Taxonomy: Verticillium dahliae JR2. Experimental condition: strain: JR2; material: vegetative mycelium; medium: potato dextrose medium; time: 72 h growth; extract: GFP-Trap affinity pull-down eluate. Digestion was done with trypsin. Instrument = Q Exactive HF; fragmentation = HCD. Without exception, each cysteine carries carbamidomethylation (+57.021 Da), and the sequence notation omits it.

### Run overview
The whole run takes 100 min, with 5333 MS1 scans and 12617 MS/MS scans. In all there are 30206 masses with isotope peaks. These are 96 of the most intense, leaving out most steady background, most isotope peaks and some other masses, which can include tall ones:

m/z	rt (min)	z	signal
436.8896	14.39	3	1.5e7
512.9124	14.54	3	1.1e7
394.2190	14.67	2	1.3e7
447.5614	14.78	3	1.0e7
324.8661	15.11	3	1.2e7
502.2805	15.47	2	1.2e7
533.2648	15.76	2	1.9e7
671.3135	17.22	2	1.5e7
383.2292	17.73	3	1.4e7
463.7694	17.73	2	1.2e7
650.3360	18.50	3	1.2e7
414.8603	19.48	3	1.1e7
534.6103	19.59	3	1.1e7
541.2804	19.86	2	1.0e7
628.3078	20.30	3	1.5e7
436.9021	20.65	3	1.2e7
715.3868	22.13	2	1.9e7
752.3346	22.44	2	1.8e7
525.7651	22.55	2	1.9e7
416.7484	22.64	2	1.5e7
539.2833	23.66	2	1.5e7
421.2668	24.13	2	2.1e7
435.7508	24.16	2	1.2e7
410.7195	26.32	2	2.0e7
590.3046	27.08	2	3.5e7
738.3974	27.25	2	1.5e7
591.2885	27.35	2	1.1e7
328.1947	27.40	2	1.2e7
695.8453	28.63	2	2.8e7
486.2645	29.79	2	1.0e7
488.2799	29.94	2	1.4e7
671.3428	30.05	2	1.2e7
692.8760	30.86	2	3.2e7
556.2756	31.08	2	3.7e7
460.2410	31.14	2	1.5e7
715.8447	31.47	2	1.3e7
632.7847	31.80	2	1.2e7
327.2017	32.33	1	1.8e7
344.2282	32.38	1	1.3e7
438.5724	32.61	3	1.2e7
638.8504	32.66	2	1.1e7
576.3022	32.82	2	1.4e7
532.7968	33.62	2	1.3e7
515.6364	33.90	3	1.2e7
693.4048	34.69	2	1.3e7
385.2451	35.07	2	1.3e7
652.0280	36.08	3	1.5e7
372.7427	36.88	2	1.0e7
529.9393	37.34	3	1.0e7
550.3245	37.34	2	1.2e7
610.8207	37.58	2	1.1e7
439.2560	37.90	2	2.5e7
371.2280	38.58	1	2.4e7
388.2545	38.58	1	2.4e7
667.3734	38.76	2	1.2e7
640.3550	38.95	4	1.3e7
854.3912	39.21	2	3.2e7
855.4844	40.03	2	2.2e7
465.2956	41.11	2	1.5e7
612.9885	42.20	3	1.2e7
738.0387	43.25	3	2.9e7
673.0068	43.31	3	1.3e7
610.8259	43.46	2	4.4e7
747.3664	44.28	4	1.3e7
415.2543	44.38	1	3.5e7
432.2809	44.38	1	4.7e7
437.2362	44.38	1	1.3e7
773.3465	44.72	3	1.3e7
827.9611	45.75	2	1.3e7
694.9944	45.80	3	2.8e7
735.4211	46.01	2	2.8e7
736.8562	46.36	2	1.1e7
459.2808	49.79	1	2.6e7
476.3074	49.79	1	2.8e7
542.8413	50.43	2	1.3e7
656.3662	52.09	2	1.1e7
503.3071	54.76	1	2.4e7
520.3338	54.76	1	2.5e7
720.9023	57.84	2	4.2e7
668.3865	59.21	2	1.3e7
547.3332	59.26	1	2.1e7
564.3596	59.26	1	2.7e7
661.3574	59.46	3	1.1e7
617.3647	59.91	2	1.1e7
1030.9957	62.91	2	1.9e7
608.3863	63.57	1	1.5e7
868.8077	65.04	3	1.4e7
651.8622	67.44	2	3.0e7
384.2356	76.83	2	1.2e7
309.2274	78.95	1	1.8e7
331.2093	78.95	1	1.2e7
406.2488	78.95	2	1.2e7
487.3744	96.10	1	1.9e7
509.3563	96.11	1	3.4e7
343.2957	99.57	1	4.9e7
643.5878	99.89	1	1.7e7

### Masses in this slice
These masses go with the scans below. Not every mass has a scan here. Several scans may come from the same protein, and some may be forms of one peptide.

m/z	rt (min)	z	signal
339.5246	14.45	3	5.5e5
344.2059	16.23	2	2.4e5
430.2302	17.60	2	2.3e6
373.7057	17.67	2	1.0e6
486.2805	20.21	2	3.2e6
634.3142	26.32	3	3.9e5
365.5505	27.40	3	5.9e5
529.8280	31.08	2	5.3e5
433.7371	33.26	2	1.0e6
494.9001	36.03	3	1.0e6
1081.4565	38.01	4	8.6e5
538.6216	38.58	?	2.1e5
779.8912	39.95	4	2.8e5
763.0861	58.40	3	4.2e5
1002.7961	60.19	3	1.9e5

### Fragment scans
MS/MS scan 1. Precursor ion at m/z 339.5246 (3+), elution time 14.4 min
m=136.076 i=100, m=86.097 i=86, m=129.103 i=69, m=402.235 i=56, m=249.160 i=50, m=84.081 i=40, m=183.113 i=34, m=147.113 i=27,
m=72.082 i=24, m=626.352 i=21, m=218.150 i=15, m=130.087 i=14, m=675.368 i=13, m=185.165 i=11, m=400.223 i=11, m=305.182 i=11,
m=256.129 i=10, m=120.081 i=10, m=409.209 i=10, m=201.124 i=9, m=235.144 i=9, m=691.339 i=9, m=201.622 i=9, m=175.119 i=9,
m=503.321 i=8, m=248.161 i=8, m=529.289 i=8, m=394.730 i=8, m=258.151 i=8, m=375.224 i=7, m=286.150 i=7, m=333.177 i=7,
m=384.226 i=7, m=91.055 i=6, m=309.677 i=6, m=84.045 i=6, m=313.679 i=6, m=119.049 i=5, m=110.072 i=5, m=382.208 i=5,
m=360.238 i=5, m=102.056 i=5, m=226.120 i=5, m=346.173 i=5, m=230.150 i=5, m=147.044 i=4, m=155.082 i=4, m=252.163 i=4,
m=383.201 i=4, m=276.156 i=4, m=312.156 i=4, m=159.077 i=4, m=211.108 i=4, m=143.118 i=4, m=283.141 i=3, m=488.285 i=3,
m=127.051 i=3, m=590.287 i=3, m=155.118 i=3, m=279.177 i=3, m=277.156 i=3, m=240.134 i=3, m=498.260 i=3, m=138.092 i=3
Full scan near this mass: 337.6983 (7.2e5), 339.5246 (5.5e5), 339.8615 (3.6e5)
Leading candidate: EVLGDKVEK
Match probability: 90%
Fragment assignments: 86.097 = Imm-L/I, 129.103 = y1-H2O, 84.081 = Imm-K-NH3, 147.113 = y1, 72.082 = Imm-V, 130.087 = y1-NH3, 675.368 = y6, 201.124 = a2, 503.321 = y4, 394.730 = y7++, 375.224 = y3, 309.677 = y5++, 84.045 = Imm-E-H2O, 102.056 = a1, 252.163 = y4++, 276.156 = y2, 211.108 = b2-H2O

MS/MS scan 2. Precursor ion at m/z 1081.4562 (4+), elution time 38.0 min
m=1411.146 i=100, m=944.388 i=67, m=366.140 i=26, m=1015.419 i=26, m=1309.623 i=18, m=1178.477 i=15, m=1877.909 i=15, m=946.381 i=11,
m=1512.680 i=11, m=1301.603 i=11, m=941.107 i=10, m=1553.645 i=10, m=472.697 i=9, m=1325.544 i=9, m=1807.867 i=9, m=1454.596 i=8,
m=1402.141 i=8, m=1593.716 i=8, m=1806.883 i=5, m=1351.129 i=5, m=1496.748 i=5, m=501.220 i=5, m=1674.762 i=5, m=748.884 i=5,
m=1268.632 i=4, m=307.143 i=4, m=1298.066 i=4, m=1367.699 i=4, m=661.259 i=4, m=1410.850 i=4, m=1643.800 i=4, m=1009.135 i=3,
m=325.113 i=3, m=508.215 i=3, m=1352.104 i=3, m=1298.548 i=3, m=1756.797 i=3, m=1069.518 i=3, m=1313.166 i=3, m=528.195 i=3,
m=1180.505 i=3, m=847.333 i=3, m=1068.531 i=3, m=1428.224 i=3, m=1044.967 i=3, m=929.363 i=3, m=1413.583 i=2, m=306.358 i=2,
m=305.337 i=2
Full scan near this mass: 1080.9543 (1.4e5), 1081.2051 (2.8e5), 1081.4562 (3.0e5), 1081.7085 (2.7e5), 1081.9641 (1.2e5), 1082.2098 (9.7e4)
Leading candidate: not identified

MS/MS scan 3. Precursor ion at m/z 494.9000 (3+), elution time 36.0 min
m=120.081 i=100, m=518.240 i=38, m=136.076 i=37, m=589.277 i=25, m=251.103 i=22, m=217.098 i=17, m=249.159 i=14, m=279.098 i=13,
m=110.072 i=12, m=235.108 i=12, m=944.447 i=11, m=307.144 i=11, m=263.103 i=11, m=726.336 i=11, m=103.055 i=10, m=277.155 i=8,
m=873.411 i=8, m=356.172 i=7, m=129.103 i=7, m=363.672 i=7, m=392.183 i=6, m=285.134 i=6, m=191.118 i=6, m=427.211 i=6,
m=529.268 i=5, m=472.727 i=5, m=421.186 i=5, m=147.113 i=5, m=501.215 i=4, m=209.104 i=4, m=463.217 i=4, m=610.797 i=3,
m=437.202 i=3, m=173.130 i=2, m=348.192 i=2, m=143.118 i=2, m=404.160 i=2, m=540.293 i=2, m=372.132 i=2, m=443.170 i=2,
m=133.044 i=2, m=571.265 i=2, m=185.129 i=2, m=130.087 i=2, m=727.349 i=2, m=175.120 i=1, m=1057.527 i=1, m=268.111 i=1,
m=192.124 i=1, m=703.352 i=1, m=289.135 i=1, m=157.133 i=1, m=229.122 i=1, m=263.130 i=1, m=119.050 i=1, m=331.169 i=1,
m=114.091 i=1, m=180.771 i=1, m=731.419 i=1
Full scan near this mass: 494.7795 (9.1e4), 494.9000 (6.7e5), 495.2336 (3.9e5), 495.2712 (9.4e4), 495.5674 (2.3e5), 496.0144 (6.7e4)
Leading candidate: FDYLAFHAPNCK
Match probability: 99%
Fragment assignments: 120.081 = Imm-F, 518.240 = y4, 136.076 = Imm-Y, 589.277 = y5, 251.103 = int DY-CO, 249.159 = int YL-CO, 279.098 = int DY, 110.072 = Imm-H, 235.108 = a2, 944.447 = y8, 307.144 = y2, 263.103 = b2, 726.336 = y6, 277.155 = int YL, 873.411 = y7, 356.172 = int AFH, 129.103 = y1-H2O, 363.672 = y6++, 392.183 = int DYL, 285.134 = int FH, 427.211 = int AFHA, 529.268 = y9++, 472.727 = y8++, 421.186 = y3, 147.113 = y1, 501.215 = y4-NH3, 209.104 = int HA, 463.217 = int DYLA, 610.797 = y10++, 437.202 = y7++, 348.192 = int YLA, 404.160 = y3-NH3, 372.132 = int PNC, 443.170 = int APNC, 133.044 = Imm-C(cam), 185.129 = int LA, 130.087 = y1-NH3, 1057.527 = y9, 289.135 = y2-H2O, 157.133 = int LA-CO

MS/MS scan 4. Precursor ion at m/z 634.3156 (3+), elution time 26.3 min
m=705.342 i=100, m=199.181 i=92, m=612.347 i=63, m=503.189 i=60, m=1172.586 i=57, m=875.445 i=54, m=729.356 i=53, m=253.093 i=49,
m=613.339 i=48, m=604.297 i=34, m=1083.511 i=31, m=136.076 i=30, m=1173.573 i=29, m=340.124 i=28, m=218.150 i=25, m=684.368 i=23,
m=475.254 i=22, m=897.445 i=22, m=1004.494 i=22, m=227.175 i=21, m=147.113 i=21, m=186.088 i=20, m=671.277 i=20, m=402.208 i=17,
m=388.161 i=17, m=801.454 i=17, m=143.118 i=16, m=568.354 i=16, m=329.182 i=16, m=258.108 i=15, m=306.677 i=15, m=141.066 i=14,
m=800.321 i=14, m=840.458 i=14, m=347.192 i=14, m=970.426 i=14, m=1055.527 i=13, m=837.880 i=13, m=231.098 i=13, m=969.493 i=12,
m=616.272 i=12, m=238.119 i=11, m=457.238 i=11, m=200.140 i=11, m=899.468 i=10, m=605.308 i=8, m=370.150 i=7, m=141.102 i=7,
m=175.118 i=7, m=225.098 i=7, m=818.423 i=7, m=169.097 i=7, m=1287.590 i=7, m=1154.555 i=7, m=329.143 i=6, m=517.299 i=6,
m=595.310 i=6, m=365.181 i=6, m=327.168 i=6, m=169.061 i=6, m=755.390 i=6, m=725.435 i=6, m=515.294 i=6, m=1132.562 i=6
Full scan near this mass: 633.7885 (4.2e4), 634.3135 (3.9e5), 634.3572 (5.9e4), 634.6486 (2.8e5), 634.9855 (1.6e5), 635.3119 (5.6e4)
Leading candidate: LIYSHDPAEGLTEQEAK
Match probability: 99%
Fragment assignments: 705.342 = y6, 199.181 = a2, 503.189 = int YSHD, 1172.586 = y11, 875.445 = y8, 729.356 = b6, 253.093 = int HD, 604.297 = y5, 1083.511 = b10, 136.076 = Imm-Y, 340.124 = int SHD, 218.150 = y2, 475.254 = y4, 897.445 = b8, 1004.494 = y9, 227.175 = b2, 147.113 = y1, 388.161 = int YSH, 329.182 = y3-H2O, 258.108 = int EQ, 347.192 = y3, 837.880 = y15++, 231.098 = int TE, 457.238 = y4-H2O, 200.140 = y2-H2O, 370.150 = int YSH-H2O, 141.102 = int PA-CO, 225.098 = int SH, 818.423 = y7, 169.097 = int PA, 1287.590 = y12, 1154.555 = y11-H2O, 329.143 = int QEA, 365.181 = b6++

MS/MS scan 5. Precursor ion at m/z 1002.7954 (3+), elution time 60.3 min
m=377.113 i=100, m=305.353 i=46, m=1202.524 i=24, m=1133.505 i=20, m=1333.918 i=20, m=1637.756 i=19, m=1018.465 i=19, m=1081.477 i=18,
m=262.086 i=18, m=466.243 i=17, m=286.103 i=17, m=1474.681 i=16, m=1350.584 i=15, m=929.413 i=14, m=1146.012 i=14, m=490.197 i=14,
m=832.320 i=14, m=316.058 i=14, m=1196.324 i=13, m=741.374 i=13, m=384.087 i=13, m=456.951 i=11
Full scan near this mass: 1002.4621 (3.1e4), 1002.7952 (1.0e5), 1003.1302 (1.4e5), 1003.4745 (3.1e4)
Leading candidate: TCDLLLESIDAHYNEVN[+0.9840]NYQFYQR
Match probability: 75%
Runners-up: something else - 25%
Fragment assignments: 377.113 = b3, 1202.524 = y19++, 1133.505 = y8, 1018.465 = y7, 1081.477 = y17++, 262.086 = b2, 466.243 = y3, 1146.012 = y18++, 490.197 = b4, 741.374 = y5

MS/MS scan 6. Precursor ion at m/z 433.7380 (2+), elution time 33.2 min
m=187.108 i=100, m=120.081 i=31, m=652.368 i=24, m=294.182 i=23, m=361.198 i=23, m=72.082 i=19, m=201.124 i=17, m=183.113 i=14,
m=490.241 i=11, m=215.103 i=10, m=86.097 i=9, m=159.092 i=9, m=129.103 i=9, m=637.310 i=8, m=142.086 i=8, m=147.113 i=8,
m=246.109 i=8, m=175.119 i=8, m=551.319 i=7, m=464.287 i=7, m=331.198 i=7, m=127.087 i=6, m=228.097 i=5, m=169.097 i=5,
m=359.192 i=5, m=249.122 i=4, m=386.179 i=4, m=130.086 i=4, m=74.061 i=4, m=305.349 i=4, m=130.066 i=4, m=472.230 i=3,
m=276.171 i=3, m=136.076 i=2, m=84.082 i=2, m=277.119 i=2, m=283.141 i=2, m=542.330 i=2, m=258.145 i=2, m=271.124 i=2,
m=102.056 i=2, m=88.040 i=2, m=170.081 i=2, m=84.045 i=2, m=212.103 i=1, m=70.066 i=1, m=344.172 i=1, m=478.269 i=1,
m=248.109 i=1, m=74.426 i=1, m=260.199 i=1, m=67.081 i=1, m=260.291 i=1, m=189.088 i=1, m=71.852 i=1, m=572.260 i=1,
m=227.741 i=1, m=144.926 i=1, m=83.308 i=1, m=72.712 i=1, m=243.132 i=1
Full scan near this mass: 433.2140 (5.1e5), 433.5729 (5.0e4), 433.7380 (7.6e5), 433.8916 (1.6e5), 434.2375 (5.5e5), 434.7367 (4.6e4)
Leading candidate: DVTSGIFK
Match probability: 75%
Runners-up: something else - 25%
Fragment assignments: 187.108 = a2, 120.081 = Imm-F, 652.368 = y6, 294.182 = y2, 72.082 = Imm-V, 201.124 = int VT, 183.113 = int VT-H2O, 215.103 = b2, 86.097 = Imm-L/I, 129.103 = y1-H2O, 147.113 = y1, 246.109 = int TSG, 551.319 = y5, 464.287 = y4, 228.097 = int TSG-H2O, 359.192 = int TSGI, 130.086 = y1-NH3, 74.061 = Imm-T, 276.171 = y2-H2O, 84.082 = Imm-K-NH3, 258.145 = int SGI, 88.040 = a1, 189.088 = int TS

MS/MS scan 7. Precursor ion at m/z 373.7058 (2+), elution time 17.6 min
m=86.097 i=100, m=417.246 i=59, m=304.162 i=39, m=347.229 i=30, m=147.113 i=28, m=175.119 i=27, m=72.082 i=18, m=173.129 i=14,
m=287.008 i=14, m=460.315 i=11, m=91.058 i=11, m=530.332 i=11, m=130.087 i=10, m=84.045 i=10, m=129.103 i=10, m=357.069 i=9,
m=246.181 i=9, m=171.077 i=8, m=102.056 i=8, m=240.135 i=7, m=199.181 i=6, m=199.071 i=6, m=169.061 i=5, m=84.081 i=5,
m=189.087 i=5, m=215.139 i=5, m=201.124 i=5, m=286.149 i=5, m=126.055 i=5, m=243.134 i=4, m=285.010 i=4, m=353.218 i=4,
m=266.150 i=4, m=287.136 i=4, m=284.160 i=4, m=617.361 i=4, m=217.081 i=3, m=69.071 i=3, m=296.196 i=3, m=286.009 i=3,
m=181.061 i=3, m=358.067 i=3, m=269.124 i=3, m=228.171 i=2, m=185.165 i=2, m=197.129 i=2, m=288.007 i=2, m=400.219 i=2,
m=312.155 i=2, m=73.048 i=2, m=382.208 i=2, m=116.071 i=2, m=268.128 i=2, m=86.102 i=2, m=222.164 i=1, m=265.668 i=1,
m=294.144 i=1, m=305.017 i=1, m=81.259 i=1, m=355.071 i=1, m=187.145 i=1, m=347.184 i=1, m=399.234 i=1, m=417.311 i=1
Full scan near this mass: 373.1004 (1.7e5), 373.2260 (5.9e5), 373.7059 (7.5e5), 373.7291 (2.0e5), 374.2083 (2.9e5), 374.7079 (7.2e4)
Leading candidate: SEIGNVK
Match probability: 50%
Runners-up: something else - 50%
Fragment assignments: 86.097 = Imm-L/I, 417.246 = y4, 147.113 = y1, 72.082 = Imm-V, 530.332 = y5, 130.087 = y1-NH3, 84.045 = Imm-E-H2O, 129.103 = y1-H2O, 246.181 = y2, 102.056 = Imm-E, 199.071 = b2-H2O, 84.081 = Imm-K-NH3, 189.087 = a2, 215.139 = int EI-CO, 243.134 = int EI, 217.081 = b2, 228.171 = y2-H2O, 400.219 = y4-NH3, 312.155 = b3-H2O, 265.668 = y5++, 399.234 = y4-H2O

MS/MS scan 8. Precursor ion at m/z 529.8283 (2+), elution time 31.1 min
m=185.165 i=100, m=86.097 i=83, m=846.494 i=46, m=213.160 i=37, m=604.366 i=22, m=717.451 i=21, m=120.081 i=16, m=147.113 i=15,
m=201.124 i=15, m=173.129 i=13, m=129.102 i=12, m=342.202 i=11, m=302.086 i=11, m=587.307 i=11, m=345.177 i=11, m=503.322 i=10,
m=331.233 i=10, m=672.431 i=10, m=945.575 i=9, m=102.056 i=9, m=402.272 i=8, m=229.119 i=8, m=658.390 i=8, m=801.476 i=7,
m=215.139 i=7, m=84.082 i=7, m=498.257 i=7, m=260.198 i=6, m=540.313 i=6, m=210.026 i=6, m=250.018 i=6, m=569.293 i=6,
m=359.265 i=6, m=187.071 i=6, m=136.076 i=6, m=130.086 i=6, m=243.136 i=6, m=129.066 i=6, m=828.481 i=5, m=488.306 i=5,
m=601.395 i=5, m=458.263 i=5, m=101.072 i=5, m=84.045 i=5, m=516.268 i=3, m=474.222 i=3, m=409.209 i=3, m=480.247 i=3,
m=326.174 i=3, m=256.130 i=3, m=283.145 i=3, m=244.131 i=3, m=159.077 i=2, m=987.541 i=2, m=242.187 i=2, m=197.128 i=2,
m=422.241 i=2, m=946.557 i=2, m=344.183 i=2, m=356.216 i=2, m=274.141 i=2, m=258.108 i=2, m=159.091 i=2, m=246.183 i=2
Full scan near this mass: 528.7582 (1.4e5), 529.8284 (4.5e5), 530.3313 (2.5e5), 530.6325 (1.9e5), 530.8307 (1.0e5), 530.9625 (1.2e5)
Leading candidate: IVEITTAAIK
Match probability: 99%
Fragment assignments: 185.165 = a2, 86.097 = Imm-L/I, 846.494 = y8, 213.160 = b2, 604.366 = y6, 717.451 = y7, 147.113 = y1, 201.124 = int VE-CO, 129.102 = y1-H2O, 342.202 = b3, 345.177 = int TTAA, 503.322 = y5, 331.233 = y3, 102.056 = Imm-E, 402.272 = y4, 229.119 = int VE, 215.139 = int IT, 84.082 = Imm-K-NH3, 260.198 = y2, 130.086 = y1-NH3, 243.136 = int EI, 828.481 = y8-H2O, 84.045 = Imm-E-H2O, 326.174 = int EIT-H2O, 256.130 = int TTA-H2O, 244.131 = int TAA, 242.187 = y2-H2O, 197.128 = int IT-H2O, 344.183 = int EIT, 274.141 = int TTA

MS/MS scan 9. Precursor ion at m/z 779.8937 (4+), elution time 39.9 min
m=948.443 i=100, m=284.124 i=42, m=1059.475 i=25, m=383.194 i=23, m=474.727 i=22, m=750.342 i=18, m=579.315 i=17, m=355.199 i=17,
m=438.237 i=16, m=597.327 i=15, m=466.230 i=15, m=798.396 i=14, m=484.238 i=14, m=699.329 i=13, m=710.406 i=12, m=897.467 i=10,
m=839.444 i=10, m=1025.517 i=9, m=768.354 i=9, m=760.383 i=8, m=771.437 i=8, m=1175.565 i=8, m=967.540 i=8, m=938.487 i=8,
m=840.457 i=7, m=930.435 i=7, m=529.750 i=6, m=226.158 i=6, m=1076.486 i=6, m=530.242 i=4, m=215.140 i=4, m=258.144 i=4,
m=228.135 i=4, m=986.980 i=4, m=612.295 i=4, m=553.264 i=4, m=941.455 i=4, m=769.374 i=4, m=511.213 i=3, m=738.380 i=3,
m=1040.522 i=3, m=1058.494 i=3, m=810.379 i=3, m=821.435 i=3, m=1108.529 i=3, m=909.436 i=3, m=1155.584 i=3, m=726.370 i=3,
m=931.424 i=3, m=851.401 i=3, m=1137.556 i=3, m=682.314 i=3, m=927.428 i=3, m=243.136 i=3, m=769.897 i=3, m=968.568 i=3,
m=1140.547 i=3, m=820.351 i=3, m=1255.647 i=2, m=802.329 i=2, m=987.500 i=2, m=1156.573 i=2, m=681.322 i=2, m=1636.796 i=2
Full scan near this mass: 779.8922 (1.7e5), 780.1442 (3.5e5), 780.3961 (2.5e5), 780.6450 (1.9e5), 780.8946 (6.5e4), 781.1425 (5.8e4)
Leading candidate: unknown

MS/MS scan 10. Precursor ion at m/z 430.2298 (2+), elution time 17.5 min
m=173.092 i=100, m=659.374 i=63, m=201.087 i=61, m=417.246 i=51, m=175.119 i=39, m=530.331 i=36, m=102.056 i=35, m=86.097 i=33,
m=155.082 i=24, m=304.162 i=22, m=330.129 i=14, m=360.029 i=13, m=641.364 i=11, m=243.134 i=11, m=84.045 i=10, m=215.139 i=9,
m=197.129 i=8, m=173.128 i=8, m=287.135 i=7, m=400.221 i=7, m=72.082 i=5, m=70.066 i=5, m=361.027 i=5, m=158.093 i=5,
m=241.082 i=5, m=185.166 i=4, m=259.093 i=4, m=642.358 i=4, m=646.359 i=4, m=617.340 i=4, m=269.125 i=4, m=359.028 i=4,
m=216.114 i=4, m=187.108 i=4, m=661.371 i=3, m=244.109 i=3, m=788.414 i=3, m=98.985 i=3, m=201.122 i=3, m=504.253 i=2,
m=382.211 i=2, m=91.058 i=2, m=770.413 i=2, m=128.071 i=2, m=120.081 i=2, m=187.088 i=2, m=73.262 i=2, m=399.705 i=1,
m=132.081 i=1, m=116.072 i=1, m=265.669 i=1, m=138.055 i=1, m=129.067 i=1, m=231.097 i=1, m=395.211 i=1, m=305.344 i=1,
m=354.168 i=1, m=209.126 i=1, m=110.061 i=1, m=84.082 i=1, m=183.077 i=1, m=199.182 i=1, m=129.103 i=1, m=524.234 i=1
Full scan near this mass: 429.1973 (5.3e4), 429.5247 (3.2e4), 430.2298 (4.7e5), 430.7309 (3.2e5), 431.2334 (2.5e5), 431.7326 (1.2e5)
Leading candidate: AEEILER
Match probability: 99%
Fragment assignments: 173.092 = a2, 659.374 = y5, 201.087 = b2, 417.246 = y3, 175.119 = y1, 530.331 = y4, 102.056 = Imm-E, 86.097 = Imm-L/I, 304.162 = y2, 330.129 = b3, 641.364 = y5-H2O, 243.134 = int EI, 84.045 = Imm-E-H2O, 215.139 = int EI-CO, 287.135 = y2-NH3, 400.221 = y3-NH3, 158.093 = y1-NH3, 241.082 = int EE-H2O, 259.093 = int EE, 788.414 = y6, 265.669 = y4++, 231.097 = int EE-CO, 183.077 = b2-H2O

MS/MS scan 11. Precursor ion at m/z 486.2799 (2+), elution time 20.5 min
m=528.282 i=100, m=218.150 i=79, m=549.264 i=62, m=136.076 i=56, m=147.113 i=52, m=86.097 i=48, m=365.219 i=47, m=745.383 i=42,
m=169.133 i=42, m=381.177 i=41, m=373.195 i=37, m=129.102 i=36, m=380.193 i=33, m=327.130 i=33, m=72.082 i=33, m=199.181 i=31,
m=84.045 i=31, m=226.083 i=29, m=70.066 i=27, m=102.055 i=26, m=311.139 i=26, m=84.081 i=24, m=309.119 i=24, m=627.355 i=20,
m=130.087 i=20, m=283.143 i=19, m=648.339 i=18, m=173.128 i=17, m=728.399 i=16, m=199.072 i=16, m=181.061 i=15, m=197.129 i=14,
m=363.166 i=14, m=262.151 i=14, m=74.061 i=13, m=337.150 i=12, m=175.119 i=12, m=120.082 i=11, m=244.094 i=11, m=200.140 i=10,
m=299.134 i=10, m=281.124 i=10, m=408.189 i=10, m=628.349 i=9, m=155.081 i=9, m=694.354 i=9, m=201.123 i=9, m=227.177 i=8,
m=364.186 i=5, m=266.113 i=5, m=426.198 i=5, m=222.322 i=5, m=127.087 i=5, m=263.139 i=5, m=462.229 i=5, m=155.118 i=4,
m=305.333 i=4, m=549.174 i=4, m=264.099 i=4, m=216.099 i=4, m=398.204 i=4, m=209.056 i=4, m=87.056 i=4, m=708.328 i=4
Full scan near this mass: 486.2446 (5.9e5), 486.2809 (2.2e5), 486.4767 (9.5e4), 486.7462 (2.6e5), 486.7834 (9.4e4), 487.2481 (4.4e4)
Leading candidate: ILPVSAESR
Match probability: 99%
Fragment assignments: 549.264 = y5, 86.097 = Imm-L/I, 745.383 = y7, 373.195 = y7++, 72.082 = Imm-V, 199.181 = a2, 84.045 = Imm-E-H2O, 70.066 = Imm-P, 102.055 = Imm-E, 648.339 = y6, 262.151 = y2, 175.119 = y1, 227.177 = b2, 364.186 = y7-H2O++, 462.229 = y4
Another precursor seems to contribute: ENTVYFAK [z=2] - 147.113 = y1, 218.150 = y2, 244.094 = b2, 365.219 = y3, 528.282 = y4, 627.355 = y5, 728.399 = y6

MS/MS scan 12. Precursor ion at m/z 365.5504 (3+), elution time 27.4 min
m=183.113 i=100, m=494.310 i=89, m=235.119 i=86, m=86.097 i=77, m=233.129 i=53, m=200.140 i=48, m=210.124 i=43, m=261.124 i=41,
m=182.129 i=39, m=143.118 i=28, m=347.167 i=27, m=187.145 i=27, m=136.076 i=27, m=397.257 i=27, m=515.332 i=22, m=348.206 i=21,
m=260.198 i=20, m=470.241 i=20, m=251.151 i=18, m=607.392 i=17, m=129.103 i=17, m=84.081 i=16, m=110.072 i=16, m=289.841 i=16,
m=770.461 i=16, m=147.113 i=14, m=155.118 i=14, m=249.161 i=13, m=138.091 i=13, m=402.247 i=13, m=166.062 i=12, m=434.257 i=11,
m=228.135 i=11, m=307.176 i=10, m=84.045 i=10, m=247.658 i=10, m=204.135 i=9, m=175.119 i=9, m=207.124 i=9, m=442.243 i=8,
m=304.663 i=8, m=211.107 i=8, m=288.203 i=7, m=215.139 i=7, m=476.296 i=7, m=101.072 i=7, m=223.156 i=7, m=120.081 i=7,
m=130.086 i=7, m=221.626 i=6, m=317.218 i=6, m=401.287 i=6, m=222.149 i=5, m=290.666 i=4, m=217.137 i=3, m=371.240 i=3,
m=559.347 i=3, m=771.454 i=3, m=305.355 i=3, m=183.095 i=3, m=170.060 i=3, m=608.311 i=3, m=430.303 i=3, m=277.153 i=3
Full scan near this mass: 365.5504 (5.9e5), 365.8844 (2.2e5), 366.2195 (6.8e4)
Leading candidate: QVPYIPHLK
Match probability: 99%
Fragment assignments: 494.310 = y4, 86.097 = Imm-L/I, 200.140 = a2, 210.124 = b2-H2O, 136.076 = Imm-Y, 397.257 = y3, 348.206 = int IPH, 260.198 = y2, 470.241 = b4-H2O, 607.392 = y5, 129.103 = y1-H2O, 84.081 = Imm-K-NH3, 110.072 = Imm-H, 289.841 = y7+++, 770.461 = y6, 147.113 = y1, 434.257 = y7++, 228.135 = b2, 307.176 = b3-H2O, 84.045 = Imm-Q-NH3, 247.658 = y4++, 211.107 = b2-NH3, 476.296 = y4-H2O, 101.072 = a1, 130.086 = y1-NH3

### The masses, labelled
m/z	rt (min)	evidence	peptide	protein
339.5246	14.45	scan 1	EVLGDKVEK	Histidine kinase/HSP90-like ATPase domain-containing protein (A0AA44W839)
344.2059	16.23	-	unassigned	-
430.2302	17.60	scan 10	AEEILER	60S ribosomal protein L11 (A0A2J8D583)
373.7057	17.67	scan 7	SEIGNVK (uncertain)	-
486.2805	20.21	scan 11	ILPVSAESR	Glutamate decarboxylase (A0A444S4B6)
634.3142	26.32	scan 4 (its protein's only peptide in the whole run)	LIYSHDPAEGLTEQEAK	Beta-hexosaminidase (A0A2J8DRV9) (rests on one peptide)
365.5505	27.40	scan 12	QVPYIPHLK	NADP-dependent oxidoreductase domain-containing protein (A0A2J8CH01)
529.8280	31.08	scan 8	IVEITTAAIK	NADP-dependent oxidoreductase domain-containing protein (A0A2J8CH01)
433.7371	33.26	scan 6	DVTSGIFK (uncertain)	Glucose-6-phosphate 1-dehydrogenase (A0A2J8CK83), if the peptide is right
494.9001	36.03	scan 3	FDYLAFHAPNCK	Hydroxymethylglutaryl-CoA synthase (A0A444RLL0)
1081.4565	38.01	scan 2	unassigned	-
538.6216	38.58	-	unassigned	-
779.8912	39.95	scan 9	unassigned	-
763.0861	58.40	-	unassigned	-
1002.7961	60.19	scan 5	TCDLLLESIDAHYNEVN[+0.9840]NYQFYQR (uncertain)	Eukaryotic translation initiation factor 3 subunit H (A0A2J8C3E7), if the peptide is right

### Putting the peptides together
- Scans 8 and 12: 2 peptides of NADP-dependent oxidoreductase domain-containing protein (BJF96_g247, A0A2J8CH01). These scans cover residues 19-27 and 57-66 of its 312 residues.